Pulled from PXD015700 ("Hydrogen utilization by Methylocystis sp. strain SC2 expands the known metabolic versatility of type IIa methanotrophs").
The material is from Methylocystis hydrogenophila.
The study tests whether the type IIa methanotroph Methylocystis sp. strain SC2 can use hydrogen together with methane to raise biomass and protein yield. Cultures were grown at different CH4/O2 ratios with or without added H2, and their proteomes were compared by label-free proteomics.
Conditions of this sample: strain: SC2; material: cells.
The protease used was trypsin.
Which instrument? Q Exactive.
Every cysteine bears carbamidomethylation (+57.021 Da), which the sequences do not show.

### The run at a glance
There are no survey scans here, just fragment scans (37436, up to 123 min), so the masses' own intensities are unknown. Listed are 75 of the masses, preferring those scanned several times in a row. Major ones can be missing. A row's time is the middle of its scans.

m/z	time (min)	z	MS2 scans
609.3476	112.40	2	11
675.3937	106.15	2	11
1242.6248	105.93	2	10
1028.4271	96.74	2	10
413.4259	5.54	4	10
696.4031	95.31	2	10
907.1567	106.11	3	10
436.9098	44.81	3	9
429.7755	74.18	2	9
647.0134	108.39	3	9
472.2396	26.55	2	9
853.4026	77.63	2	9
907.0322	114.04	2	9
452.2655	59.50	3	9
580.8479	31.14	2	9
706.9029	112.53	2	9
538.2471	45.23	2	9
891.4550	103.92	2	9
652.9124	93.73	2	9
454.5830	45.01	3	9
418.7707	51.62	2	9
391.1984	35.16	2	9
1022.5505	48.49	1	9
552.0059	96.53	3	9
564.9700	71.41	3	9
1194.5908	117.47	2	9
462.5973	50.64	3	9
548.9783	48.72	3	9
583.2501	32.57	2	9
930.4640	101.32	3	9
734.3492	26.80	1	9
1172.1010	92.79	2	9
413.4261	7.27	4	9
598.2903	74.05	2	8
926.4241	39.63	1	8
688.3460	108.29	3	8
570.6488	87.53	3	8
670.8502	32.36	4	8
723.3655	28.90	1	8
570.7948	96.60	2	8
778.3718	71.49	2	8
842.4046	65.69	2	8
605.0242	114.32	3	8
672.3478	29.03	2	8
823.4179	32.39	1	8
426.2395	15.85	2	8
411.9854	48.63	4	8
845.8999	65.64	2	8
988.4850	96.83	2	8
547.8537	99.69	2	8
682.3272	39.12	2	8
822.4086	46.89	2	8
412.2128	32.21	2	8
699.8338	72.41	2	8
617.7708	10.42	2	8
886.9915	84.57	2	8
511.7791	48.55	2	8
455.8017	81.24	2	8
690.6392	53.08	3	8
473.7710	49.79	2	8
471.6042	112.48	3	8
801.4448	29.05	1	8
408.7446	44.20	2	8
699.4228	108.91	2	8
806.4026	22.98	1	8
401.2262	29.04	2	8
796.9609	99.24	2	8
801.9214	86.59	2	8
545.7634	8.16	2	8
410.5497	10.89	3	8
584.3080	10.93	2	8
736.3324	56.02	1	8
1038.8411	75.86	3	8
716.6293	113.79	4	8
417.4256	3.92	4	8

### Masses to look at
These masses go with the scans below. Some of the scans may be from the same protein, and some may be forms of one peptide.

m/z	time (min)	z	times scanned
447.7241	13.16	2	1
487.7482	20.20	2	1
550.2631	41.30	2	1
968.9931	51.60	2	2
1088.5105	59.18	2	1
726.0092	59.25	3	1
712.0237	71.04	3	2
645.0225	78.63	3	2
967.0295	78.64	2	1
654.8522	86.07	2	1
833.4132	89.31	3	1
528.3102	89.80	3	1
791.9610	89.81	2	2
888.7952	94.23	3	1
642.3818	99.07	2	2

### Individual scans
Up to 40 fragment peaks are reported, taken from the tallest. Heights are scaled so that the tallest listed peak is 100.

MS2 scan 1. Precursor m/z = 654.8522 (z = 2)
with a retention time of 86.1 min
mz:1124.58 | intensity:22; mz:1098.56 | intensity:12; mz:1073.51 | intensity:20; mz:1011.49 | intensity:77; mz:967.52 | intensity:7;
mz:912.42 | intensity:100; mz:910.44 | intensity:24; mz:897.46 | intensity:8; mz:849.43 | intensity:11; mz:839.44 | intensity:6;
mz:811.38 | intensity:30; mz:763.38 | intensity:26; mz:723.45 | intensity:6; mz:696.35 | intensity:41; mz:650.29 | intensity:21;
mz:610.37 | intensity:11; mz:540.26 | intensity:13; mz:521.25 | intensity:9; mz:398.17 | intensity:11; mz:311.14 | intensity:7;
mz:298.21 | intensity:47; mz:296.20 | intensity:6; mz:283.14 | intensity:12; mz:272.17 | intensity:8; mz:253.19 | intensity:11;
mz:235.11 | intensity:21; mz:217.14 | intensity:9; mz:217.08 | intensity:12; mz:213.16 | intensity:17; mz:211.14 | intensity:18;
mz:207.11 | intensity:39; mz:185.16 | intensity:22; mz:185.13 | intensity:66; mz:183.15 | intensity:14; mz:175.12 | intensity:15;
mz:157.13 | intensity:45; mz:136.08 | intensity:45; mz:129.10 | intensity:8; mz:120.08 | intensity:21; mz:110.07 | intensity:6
Peak assignments:
m/z 175.12: y_1
m/z 540.26: y_4
m/z 696.35: y_6
m/z 811.38: y_7
m/z 912.42: y_8
m/z 1011.49: y_9
m/z 1124.58: y_10
m/z 185.13: b_2
m/z 298.21: b_3
m/z 157.13: a_2
m/z 185.16: int IV-CO
m/z 213.16: int IV
m/z 217.08: int TD
m/z 120.08: immonium F
Putative IDs:
* AIIVTDGVFSMR (99%)
Source protein: Aminotransferase class I/II-fold pyridoxal phosphate-dependent enzyme (EHO51_01605, A0A3G8MAV5, Methylocystis rosea)
Likely also present: SFYFLEMNTR, 2+, precursor 654.31. Ions: b_2 235.11, b_3 398.17, y_4 521.25, y_5 650.29, y_6 763.38, y_7 910.44, y_8 1073.51

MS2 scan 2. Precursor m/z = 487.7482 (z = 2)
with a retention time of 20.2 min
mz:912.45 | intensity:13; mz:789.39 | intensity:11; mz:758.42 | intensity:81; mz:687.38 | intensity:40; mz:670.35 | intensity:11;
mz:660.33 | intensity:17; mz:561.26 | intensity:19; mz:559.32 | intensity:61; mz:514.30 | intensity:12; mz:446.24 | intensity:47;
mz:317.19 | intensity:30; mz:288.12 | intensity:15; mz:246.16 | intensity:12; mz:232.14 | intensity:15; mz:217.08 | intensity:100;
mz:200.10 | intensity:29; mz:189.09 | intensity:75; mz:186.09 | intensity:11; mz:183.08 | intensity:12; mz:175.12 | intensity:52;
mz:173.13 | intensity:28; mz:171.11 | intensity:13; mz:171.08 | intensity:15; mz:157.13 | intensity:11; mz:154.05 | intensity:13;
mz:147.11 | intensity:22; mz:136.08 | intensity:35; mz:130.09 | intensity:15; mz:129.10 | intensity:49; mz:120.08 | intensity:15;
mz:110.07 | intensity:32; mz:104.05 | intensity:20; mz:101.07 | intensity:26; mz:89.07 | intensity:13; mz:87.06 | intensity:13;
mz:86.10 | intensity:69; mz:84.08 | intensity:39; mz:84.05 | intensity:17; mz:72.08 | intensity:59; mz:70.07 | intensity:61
Peak assignments:
m/z 175.12: y_1
m/z 246.16: y_2
m/z 317.19: y_3
m/z 446.24: y_4
m/z 559.32: y_5
m/z 687.38: y_6
m/z 758.42: y_7
m/z 217.08: b_2
m/z 288.12: b_3
m/z 670.35: y_6-NH3
m/z 189.09: a_2
m/z 200.10: int AQ
m/z 84.05: immonium E-H2O
m/z 86.10: immonium L/I
m/z 101.07: immonium Q
Putative IDs:
* SEAQLEAAR (99%)
Source protein: Chromosome partition protein Smc (smc, A0A3G8M406, Methylocystis rosea)

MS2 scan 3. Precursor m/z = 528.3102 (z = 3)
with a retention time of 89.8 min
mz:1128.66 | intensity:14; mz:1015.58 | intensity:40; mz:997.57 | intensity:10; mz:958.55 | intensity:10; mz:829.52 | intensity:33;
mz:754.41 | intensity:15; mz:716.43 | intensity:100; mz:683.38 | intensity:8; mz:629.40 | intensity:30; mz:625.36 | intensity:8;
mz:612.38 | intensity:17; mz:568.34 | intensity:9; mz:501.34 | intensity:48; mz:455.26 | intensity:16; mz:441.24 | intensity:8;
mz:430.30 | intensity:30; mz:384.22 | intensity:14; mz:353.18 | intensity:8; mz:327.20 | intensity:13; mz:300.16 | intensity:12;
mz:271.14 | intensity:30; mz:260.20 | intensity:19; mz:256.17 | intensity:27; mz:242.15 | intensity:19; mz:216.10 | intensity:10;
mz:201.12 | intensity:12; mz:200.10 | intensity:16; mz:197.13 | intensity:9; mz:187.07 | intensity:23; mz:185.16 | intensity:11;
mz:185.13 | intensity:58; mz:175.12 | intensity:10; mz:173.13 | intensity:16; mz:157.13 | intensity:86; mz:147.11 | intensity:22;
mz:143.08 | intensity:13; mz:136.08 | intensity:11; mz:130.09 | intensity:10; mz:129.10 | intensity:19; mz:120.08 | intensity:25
Peak assignments:
m/z 147.11: y_1
m/z 260.20: y_2
m/z 430.30: y_4
m/z 501.34: y_5
m/z 629.40: y_6
m/z 716.43: y_7
m/z 829.52: y_8
m/z 958.55: y_9
m/z 1015.58: y_10
m/z 1128.66: y_11
m/z 185.13: b_2
m/z 256.17: b_3
m/z 327.20: b_4
m/z 455.26: b_5
m/z 568.34: b_6
m/z 625.36: b_7
m/z 754.41: b_8
m/z 129.10: y_1-H2O
m/z 130.09: y_1-NH3
m/z 612.38: y_6-NH3
m/z 997.57: y_10-H2O
m/z 157.13: a_2
m/z 143.08: int AA
m/z 173.13: int LS-CO
m/z 187.07: int GE
m/z 200.10: int AQ
m/z 201.12: int LS
m/z 216.10: int SQ
m/z 242.15: int QL
m/z 271.14: int AAQ
m/z 300.16: int LGE
m/z 384.22: int LAAQ
Putative IDs:
* ALAAQLGELSQAGLLK (99%)
Source protein: Aminotransferase class I/II-fold pyridoxal phosphate-dependent enzyme (EHO51_01605, A0A3G8MAV5, Methylocystis rosea)

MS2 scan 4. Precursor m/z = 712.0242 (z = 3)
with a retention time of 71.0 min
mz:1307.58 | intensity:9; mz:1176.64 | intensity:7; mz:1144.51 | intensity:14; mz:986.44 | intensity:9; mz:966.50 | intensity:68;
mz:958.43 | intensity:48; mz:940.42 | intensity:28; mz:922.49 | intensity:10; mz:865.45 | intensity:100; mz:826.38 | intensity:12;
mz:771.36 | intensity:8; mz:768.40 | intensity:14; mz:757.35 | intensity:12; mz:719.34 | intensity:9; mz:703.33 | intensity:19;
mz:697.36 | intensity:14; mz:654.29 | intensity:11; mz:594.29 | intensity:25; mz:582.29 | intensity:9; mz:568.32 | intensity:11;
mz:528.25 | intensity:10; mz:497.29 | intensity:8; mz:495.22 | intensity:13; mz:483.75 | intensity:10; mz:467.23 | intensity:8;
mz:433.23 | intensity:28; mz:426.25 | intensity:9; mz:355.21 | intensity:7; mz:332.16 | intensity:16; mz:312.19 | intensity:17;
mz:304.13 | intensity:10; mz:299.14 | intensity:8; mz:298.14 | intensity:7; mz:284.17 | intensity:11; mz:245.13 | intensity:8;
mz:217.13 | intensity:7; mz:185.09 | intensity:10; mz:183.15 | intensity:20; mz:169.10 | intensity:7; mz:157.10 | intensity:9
Peak assignments:
m/z 284.17: y_2
m/z 355.21: y_3
m/z 426.25: y_4
m/z 497.29: y_5
m/z 568.32: y_6
m/z 697.36: y_7
m/z 768.40: y_8
m/z 865.45: y_9
m/z 433.23: y_9++
m/z 966.50: y_10
m/z 483.75: y_10++
m/z 1176.64: y_12
m/z 185.09: b_2
m/z 332.16: b_3
m/z 495.22: b_4
m/z 594.29: b_5
m/z 757.35: b_6
m/z 958.43: b_8
m/z 826.38: b_7-H2O
m/z 940.42: b_8-H2O
m/z 157.10: a_2
m/z 467.23: a_4
m/z 169.10: int PA
m/z 217.13: int PF-CO
m/z 245.13: int PF
m/z 298.14: int PAE
m/z 312.19: int PIT
Putative IDs:
* SPFYVYSNPITPAEAAAAHK (98%)
Source protein: Aminotransferase class I/II-fold pyridoxal phosphate-dependent enzyme (EHO51_01605, A0A3G8MAV5, Methylocystis rosea)

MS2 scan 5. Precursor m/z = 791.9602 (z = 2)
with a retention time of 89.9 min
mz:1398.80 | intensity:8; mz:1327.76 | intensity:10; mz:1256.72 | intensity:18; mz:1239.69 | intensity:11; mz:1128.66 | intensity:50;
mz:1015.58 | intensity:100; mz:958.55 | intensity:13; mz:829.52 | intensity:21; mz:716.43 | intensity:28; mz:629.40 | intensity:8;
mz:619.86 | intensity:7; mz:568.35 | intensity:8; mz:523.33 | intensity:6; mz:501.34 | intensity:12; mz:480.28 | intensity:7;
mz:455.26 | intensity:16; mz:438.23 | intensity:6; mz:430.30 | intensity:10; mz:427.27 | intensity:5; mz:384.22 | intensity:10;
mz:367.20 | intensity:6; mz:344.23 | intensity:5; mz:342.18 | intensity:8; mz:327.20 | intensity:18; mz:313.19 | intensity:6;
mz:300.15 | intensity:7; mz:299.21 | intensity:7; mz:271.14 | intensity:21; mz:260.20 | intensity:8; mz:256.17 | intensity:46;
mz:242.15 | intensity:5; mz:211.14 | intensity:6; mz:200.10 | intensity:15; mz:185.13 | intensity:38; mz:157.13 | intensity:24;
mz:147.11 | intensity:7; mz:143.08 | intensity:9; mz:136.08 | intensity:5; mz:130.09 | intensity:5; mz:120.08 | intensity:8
The same neutral mass as scan 3, at another charge and at about the same time. The peaks in common include that scan's y_4, y_5, y_6, y_7, y_8, y_9, y_10 and y_11.
Peak assignments:
m/z 147.11: y_1
m/z 260.20: y_2
m/z 430.30: y_4
m/z 501.34: y_5
m/z 629.40: y_6
m/z 716.43: y_7
m/z 829.52: y_8
m/z 958.55: y_9
m/z 1015.58: y_10
m/z 1128.66: y_11
m/z 1256.72: y_12
m/z 1327.76: y_13
m/z 1398.80: y_14
m/z 185.13: b_2
m/z 256.17: b_3
m/z 327.20: b_4
m/z 455.26: b_5
m/z 568.35: b_6
m/z 130.09: y_1-NH3
m/z 1239.69: y_12-NH3
m/z 619.86: y_12-H2O++
m/z 438.23: b_5-NH3
m/z 157.13: a_2
m/z 299.21: a_4
m/z 427.27: a_5
m/z 143.08: int AA
m/z 200.10: int AQ
m/z 242.15: int QL
m/z 271.14: int AAQ
m/z 300.15: int LGE
m/z 313.19: int AQL
m/z 384.22: int LAAQ
Putative IDs:
* ALAAQLGELSQAGLLK (99%)
Source protein: Aminotransferase class I/II-fold pyridoxal phosphate-dependent enzyme (EHO51_01605, A0A3G8MAV5, Methylocystis rosea)

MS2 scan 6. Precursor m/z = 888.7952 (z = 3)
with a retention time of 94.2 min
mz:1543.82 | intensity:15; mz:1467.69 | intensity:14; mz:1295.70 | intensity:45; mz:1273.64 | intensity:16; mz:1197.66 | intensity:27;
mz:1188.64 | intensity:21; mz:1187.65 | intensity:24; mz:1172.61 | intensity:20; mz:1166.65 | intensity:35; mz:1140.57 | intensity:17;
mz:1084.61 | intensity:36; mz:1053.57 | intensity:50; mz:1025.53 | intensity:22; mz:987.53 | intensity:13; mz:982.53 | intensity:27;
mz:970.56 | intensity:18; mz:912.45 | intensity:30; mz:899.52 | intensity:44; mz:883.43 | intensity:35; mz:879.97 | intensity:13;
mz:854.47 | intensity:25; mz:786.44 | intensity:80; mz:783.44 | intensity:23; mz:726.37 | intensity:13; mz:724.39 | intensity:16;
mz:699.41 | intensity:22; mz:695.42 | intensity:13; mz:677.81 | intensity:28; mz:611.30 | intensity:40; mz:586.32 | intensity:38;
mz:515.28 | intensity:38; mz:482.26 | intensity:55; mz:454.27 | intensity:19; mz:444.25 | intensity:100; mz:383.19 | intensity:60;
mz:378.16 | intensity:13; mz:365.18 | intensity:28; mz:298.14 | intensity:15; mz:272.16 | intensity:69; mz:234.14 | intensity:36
Peak assignments:
m/z 444.25: y_4
m/z 515.28: y_5
m/z 586.32: y_6
m/z 699.41: y_7
m/z 786.44: y_8
m/z 899.52: y_9
m/z 970.56: y_10
m/z 1084.61: y_11
m/z 1140.57: y_21++
m/z 272.16: b_3
m/z 677.81: b_12++
m/z 1467.69: b_13
m/z 883.43: b_16++
m/z 1273.64: y_24-NH3++
m/z 454.27: b_5-H2O
m/z 298.14: int PAE
Putative IDs:
* TAVISDELNHNCIINAISLAAPAEK (99%)
Source protein: Aminotransferase class I/II-fold pyridoxal phosphate-dependent enzyme (EHO51_01605, A0A3G8MAV5, Methylocystis rosea)

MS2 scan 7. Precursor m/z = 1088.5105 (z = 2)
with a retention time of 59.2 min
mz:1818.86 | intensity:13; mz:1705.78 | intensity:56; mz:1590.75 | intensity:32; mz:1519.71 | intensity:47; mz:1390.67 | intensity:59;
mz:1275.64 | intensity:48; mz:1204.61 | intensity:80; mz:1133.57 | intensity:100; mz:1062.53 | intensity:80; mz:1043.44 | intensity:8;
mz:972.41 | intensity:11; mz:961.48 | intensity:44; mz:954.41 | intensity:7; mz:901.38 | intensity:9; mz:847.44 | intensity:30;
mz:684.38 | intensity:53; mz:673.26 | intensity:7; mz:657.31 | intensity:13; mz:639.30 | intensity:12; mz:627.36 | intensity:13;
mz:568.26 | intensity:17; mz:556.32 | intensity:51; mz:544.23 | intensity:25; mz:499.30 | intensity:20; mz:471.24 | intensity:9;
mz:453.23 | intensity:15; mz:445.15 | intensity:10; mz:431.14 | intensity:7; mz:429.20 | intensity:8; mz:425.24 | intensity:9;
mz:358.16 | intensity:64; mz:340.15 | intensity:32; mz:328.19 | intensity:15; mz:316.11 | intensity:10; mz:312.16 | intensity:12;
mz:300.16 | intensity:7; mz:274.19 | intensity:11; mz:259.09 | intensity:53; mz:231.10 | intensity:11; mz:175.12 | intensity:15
Peak assignments:
m/z 175.12: y_1
m/z 274.19: y_2
m/z 499.30: y_5
m/z 556.32: y_6
m/z 627.36: y_7
m/z 684.38: y_8
m/z 847.44: y_9
m/z 961.48: y_10
m/z 1062.53: y_11
m/z 1133.57: y_12
m/z 1204.61: y_13
m/z 1275.64: y_14
m/z 1390.67: y_15
m/z 1519.71: y_16
m/z 1590.75: y_17
m/z 1705.78: y_18
m/z 1818.86: y_19
m/z 259.09: b_2
m/z 358.16: b_3
m/z 471.24: b_4
m/z 657.31: b_6
m/z 901.38: b_8
m/z 972.41: b_9
m/z 340.15: b_3-H2O
m/z 453.23: b_4-H2O
m/z 568.26: b_5-H2O
m/z 639.30: b_6-H2O
m/z 954.41: b_9-H2O
m/z 231.10: a_2
m/z 300.16: int IDA
m/z 316.11: int DAE
m/z 328.19: int VID
m/z 429.20: int IDAE
m/z 431.14: int DAED
Putative IDs:
* EEVIDAEDAAATNYGAGPGAVR (99%)
Source protein: Aminotransferase class I/II-fold pyridoxal phosphate-dependent enzyme (EHO51_01605, A0A3G8MAV5, Methylocystis rosea)

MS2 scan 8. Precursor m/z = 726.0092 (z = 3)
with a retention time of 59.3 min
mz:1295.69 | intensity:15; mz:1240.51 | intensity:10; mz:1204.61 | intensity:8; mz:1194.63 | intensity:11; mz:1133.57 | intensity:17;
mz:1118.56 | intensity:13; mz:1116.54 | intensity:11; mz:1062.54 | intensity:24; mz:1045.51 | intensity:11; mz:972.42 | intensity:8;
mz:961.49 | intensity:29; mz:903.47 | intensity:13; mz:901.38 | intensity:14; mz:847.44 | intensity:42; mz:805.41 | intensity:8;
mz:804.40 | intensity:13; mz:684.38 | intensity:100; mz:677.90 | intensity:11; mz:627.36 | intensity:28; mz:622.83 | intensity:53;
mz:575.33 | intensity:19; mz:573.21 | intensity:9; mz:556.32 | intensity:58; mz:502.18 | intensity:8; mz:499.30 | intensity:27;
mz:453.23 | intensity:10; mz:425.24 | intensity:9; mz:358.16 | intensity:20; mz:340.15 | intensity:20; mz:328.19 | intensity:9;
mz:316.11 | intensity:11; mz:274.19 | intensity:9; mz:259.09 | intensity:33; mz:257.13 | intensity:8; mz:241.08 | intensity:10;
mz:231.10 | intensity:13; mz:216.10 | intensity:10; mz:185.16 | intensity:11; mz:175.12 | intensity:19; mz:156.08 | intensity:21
Same neutral mass as scan 7, at another charge and at about the same time. Shared peaks include scan 7's y_6, y_7, y_8, y_9, y_10, y_11, y_12 and y_13.
Peak assignments:
m/z 175.12: y_1
m/z 274.19: y_2
m/z 499.30: y_5
m/z 556.32: y_6
m/z 627.36: y_7
m/z 684.38: y_8
m/z 847.44: y_9
m/z 961.49: y_10
m/z 1062.54: y_11
m/z 1133.57: y_12
m/z 1204.61: y_13
m/z 259.09: b_2
m/z 358.16: b_3
m/z 901.38: b_8
m/z 972.42: b_9
m/z 1045.51: y_11-NH3
m/z 1116.54: y_12-NH3
m/z 241.08: b_2-H2O
m/z 340.15: b_3-H2O
m/z 453.23: b_4-H2O
m/z 231.10: a_2
m/z 216.10: int TN
m/z 316.11: int DAE
m/z 328.19: int VID
Putative IDs:
* EEVIDAEDAAATNYGAGPGAVR (99%)
Source protein: Aminotransferase class I/II-fold pyridoxal phosphate-dependent enzyme (EHO51_01605, A0A3G8MAV5, Methylocystis rosea)

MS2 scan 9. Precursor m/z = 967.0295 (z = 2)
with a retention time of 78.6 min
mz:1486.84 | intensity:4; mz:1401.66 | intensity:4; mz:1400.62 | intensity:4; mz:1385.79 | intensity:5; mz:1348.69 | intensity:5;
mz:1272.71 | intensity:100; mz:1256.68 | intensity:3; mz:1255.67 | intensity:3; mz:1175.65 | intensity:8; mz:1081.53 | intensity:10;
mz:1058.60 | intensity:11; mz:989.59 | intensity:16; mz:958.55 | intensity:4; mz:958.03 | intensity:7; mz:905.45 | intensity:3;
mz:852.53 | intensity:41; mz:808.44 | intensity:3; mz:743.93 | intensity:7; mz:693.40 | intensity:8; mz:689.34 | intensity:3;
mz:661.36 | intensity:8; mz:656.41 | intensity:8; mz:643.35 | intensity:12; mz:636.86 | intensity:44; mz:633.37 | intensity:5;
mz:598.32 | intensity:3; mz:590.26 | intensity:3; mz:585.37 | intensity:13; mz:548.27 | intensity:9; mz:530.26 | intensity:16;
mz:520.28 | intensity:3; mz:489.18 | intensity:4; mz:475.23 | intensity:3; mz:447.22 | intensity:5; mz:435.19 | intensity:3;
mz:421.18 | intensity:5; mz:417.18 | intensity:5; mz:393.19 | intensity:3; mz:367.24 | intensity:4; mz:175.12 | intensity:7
Peak assignments:
m/z 175.12: y_1
m/z 585.37: y_5
m/z 656.41: y_6
m/z 852.53: y_8
m/z 989.59: y_9
m/z 1175.65: y_11
m/z 1272.71: y_12
m/z 636.86: y_12++
m/z 1385.79: y_13
m/z 693.40: y_13++
m/z 1486.84: y_14
m/z 743.93: y_14++
m/z 808.44: y_15++
m/z 447.22: b_4
m/z 548.27: b_5
m/z 661.36: b_6
m/z 1081.53: b_10
m/z 1348.69: b_13
m/z 1255.67: y_12-NH3
m/z 530.26: b_5-H2O
m/z 643.35: b_6-H2O
m/z 520.28: a_5
m/z 958.03: p-H2O++
m/z 421.18: int PGEH
m/z 435.19: int GFET
m/z 1256.68: y_12-NH3 isotope
Putative IDs:
* LGFETLPGEHPVAPLVTR (99%)
Source protein: Aminotransferase class I/II-fold pyridoxal phosphate-dependent enzyme (EHO51_01605, A0A3G8MAV5, Methylocystis rosea)

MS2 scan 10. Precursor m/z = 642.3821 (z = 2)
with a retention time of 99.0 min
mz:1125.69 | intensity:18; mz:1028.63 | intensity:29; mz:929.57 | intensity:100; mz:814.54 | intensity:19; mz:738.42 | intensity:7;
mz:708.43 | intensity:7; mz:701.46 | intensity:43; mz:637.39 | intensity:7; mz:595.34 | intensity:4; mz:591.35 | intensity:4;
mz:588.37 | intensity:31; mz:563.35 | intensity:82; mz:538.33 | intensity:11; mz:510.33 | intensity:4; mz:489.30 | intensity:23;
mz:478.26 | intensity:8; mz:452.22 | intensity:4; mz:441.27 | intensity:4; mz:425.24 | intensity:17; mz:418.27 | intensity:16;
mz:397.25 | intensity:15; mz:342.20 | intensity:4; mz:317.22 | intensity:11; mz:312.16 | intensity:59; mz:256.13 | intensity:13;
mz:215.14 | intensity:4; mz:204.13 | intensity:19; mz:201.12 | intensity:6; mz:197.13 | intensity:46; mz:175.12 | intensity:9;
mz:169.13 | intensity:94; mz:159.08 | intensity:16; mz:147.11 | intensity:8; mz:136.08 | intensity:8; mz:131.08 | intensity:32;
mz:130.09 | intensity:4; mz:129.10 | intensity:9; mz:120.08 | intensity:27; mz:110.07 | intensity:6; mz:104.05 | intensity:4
Peak assignments:
m/z 147.11: y_1
m/z 204.13: y_2
m/z 317.22: y_3
m/z 418.27: y_4
m/z 489.30: y_5
m/z 588.37: y_6
m/z 701.46: y_7
m/z 814.54: y_8
m/z 929.57: y_9
m/z 1028.63: y_10
m/z 1125.69: y_11
m/z 563.35: y_11++
m/z 159.08: b_2
m/z 256.13: b_3
m/z 129.10: y_1-H2O
m/z 130.09: y_1-NH3
m/z 452.22: b_5-H2O
m/z 131.08: a_2
m/z 169.13: int PV-CO
m/z 197.13: int PV
m/z 215.14: int TL
m/z 312.16: int PVD
m/z 342.20: int DIL
m/z 425.24: int PVDI
m/z 441.27: int VDIL
m/z 538.33: int PVDIL
m/z 637.39: int PVDILV
Putative IDs:
* SAPVDILVATLGK (99%)
Source protein: Aminotransferase class I/II-fold pyridoxal phosphate-dependent enzyme (EHO51_01605, A0A3G8MAV5, Methylocystis rosea)

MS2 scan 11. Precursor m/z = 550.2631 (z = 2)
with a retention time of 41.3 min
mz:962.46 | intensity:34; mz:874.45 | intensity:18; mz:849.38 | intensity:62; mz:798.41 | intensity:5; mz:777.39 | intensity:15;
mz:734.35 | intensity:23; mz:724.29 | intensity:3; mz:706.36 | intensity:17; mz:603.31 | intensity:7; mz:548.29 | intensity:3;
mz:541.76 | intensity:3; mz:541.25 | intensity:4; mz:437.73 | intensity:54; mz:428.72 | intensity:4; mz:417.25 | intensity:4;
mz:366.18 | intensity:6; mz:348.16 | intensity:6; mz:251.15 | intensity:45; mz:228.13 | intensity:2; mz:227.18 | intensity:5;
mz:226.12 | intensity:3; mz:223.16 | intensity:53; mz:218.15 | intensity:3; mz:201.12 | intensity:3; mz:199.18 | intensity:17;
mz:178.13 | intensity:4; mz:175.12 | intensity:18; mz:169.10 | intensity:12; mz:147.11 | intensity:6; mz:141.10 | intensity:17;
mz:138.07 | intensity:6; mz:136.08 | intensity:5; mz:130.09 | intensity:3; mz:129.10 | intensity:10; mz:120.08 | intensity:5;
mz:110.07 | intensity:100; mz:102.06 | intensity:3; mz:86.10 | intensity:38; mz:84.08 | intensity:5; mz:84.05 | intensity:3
Peak assignments:
m/z 175.12: y_1
m/z 417.25: y_3
m/z 603.31: y_5
m/z 734.35: y_6
m/z 849.38: y_7
m/z 962.46: y_8
m/z 251.15: b_2
m/z 366.18: b_3
m/z 348.16: b_3-H2O
m/z 223.16: a_2
m/z 84.05: immonium E-H2O
m/z 86.10: immonium L/I
m/z 102.06: immonium E
m/z 110.07: immonium H
Putative IDs:
* HLDMGELER (99%)
Source protein: Aminotransferase class I/II-fold pyridoxal phosphate-dependent enzyme (EHO51_01605, A0A3G8MAV5, Methylocystis rosea)
Likely also present: LIPAGTGAAMAK, 2+, precursor 550.81. Ions: y_1 147.11, y_2 218.15, b_2 227.18, y_6 548.29, y_8 706.36, y_9 777.39, y_10 874.45

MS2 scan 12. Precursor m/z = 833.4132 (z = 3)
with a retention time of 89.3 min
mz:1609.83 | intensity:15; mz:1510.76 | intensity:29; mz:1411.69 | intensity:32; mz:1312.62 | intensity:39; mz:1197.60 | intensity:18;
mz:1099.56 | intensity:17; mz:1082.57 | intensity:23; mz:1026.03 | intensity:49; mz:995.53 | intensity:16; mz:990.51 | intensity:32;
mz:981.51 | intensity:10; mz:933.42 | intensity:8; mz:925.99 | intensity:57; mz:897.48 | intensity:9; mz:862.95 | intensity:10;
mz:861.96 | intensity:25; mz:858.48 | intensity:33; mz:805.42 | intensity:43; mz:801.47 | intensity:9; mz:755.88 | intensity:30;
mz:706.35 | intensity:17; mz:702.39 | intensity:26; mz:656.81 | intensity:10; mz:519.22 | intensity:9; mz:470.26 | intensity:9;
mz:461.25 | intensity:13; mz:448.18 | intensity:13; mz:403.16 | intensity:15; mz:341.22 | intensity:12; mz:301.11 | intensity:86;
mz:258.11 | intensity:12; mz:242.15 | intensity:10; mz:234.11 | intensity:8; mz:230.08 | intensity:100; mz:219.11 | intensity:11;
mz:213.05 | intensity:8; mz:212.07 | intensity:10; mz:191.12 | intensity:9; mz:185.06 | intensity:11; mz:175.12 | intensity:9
Peak assignments:
m/z 175.12: y_1
m/z 461.25: y_5
m/z 702.39: y_8
m/z 858.48: y_10
m/z 995.53: y_11
m/z 1082.57: y_12
m/z 1197.60: y_13
m/z 1312.62: y_14
m/z 656.81: y_14++
m/z 1411.69: y_15
m/z 706.35: y_15++
m/z 1510.76: y_16
m/z 755.88: y_16++
m/z 1609.83: y_17
m/z 805.42: y_17++
m/z 861.96: y_18++
m/z 897.48: y_19++
m/z 925.99: y_20++
m/z 990.51: y_21++
m/z 1026.03: y_22++
m/z 1099.56: y_23++
m/z 230.08: b_2
m/z 301.11: b_3
m/z 448.18: b_4
m/z 519.22: b_5
m/z 981.51: y_21-H2O++
m/z 212.07: b_2-H2O
m/z 213.05: b_2-NH3
m/z 191.12: int AF-CO
m/z 219.11: int AF
m/z 242.15: int GAI
m/z 258.11: int AEG
m/z 341.22: int GAIV
Putative IDs:
* DNAFAEGAIVVVDDSHGVGALGATGR (99%)
Source protein: a variant or close relative of Aminotransferase class I/II-fold pyridoxal phosphate-dependent enzyme (EHO51_01605, A0A3G8MAV5, Methylocystis rosea)

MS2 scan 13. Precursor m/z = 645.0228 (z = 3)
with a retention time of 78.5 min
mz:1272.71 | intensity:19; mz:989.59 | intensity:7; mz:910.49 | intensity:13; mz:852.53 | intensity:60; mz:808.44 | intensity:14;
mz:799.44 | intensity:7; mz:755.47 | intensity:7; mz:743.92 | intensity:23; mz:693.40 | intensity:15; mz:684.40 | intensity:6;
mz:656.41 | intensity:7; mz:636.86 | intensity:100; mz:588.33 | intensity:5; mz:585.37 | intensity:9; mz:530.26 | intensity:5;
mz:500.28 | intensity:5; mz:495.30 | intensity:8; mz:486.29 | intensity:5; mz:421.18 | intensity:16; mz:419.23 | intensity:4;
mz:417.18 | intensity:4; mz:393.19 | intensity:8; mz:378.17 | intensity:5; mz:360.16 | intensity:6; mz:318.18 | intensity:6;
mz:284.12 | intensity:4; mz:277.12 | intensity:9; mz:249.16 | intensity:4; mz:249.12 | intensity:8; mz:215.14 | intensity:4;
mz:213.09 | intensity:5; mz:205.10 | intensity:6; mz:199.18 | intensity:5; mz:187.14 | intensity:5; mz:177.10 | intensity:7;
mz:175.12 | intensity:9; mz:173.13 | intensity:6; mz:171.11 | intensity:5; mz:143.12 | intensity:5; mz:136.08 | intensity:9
Same neutral mass as scan 9, at another charge and at about the same time. Shared peaks include that scan's y_6, y_8, y_9, y_12, y_12++, y_13++, y_14++ and y_15++.
Peak assignments:
m/z 175.12: y_1
m/z 585.37: y_5
m/z 656.41: y_6
m/z 755.47: y_7
m/z 852.53: y_8
m/z 989.59: y_9
m/z 495.30: y_9++
m/z 588.33: y_11++
m/z 1272.71: y_12
m/z 636.86: y_12++
m/z 693.40: y_13++
m/z 743.92: y_14++
m/z 808.44: y_15++
m/z 910.49: y_17++
m/z 171.11: b_2
m/z 318.18: b_3
m/z 486.29: y_9-H2O++
m/z 799.44: y_15-H2O++
m/z 530.26: b_5-H2O
m/z 143.12: a_2
m/z 177.10: int GF-CO
m/z 187.14: int TL-CO
m/z 205.10: int GF
m/z 215.14: int TL
m/z 249.12: int FE-CO
m/z 277.12: int FE
m/z 284.12: int PGE
m/z 360.16: int FET-H2O
m/z 378.17: int FET
m/z 421.18: int PGEH
Putative IDs:
* LGFETLPGEHPVAPLVTR (99%)
Source protein: Aminotransferase class I/II-fold pyridoxal phosphate-dependent enzyme (EHO51_01605, A0A3G8MAV5, Methylocystis rosea)

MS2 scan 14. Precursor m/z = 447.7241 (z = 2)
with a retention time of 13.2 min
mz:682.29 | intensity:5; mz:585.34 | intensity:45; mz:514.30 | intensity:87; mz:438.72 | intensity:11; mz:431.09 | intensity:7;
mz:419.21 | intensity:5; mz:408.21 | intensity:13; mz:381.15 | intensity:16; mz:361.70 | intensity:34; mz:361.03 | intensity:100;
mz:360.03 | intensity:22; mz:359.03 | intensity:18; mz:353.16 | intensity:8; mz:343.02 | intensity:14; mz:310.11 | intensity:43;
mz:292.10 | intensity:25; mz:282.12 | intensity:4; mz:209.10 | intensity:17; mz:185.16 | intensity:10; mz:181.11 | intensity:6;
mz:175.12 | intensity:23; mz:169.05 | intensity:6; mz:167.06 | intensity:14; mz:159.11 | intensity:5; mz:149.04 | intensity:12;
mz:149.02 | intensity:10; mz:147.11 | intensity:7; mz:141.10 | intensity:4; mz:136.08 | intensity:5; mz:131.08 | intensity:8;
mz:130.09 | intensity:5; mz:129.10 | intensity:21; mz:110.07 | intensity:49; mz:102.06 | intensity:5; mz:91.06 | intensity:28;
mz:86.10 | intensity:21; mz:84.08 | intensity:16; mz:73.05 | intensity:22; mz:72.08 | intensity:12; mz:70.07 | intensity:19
Peak assignments: no assignments
Putative IDs: unknown

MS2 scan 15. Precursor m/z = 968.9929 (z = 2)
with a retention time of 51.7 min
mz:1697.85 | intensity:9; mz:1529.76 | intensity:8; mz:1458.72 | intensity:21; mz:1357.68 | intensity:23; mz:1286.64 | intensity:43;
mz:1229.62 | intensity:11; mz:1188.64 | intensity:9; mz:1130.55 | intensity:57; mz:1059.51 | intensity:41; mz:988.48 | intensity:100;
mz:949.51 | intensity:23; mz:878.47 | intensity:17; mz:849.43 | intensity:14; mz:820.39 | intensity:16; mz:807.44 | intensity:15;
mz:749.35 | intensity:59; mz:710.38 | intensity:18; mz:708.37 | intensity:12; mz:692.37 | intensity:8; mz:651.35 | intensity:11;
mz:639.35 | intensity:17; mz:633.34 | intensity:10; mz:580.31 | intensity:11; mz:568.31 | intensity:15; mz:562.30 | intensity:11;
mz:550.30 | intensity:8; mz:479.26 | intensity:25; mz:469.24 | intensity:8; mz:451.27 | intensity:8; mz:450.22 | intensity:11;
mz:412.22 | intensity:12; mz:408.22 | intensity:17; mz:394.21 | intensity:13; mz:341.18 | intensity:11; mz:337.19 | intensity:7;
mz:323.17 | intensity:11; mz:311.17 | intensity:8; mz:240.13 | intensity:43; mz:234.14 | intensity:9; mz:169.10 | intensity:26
Peak assignments: no assignments
Putative IDs: no reliable match

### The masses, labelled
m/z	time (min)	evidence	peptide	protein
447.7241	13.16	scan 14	not assigned	-
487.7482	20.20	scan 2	SEAQLEAAR	smc
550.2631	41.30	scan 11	HLDMGELER	Aminotransferase class I/II-fold pyridoxal phosphate-dependent enzyme (A0A3G8MAV5)
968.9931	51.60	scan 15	not assigned	-
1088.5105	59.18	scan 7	EEVIDAEDAAATNYGAGPGAVR	Aminotransferase class I/II-fold pyridoxal phosphate-dependent enzyme (A0A3G8MAV5)
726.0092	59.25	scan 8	EEVIDAEDAAATNYGAGPGAVR	Aminotransferase class I/II-fold pyridoxal phosphate-dependent enzyme (A0A3G8MAV5)
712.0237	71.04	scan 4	SPFYVYSNPITPAEAAAAHK	Aminotransferase class I/II-fold pyridoxal phosphate-dependent enzyme (A0A3G8MAV5)
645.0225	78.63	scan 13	LGFETLPGEHPVAPLVTR	Aminotransferase class I/II-fold pyridoxal phosphate-dependent enzyme (A0A3G8MAV5)
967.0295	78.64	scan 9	LGFETLPGEHPVAPLVTR	Aminotransferase class I/II-fold pyridoxal phosphate-dependent enzyme (A0A3G8MAV5)
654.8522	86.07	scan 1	AIIVTDGVFSMR	Aminotransferase class I/II-fold pyridoxal phosphate-dependent enzyme (A0A3G8MAV5)
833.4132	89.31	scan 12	DNAFAEGAIVVVDDSHGVGALGATGR	a variant or close relative of Aminotransferase class I/II-fold pyridoxal phosphate-dependent enzyme (A0A3G8MAV5)
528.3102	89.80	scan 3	ALAAQLGELSQAGLLK	Aminotransferase class I/II-fold pyridoxal phosphate-dependent enzyme (A0A3G8MAV5)
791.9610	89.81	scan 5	ALAAQLGELSQAGLLK	Aminotransferase class I/II-fold pyridoxal phosphate-dependent enzyme (A0A3G8MAV5)
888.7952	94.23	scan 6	TAVISDELNHNCIINAISLAAPAEK	Aminotransferase class I/II-fold pyridoxal phosphate-dependent enzyme (A0A3G8MAV5)
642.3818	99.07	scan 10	SAPVDILVATLGK	Aminotransferase class I/II-fold pyridoxal phosphate-dependent enzyme (A0A3G8MAV5)

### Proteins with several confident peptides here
- Scans 1, 3, 4, 5, 6, 7, 8, 9, 10, 11, 12 and 13: 9 peptides of Aminotransferase class I/II-fold pyridoxal phosphate-dependent enzyme (EHO51_01605, A0A3G8MAV5, Methylocystis rosea) or of its close relatives.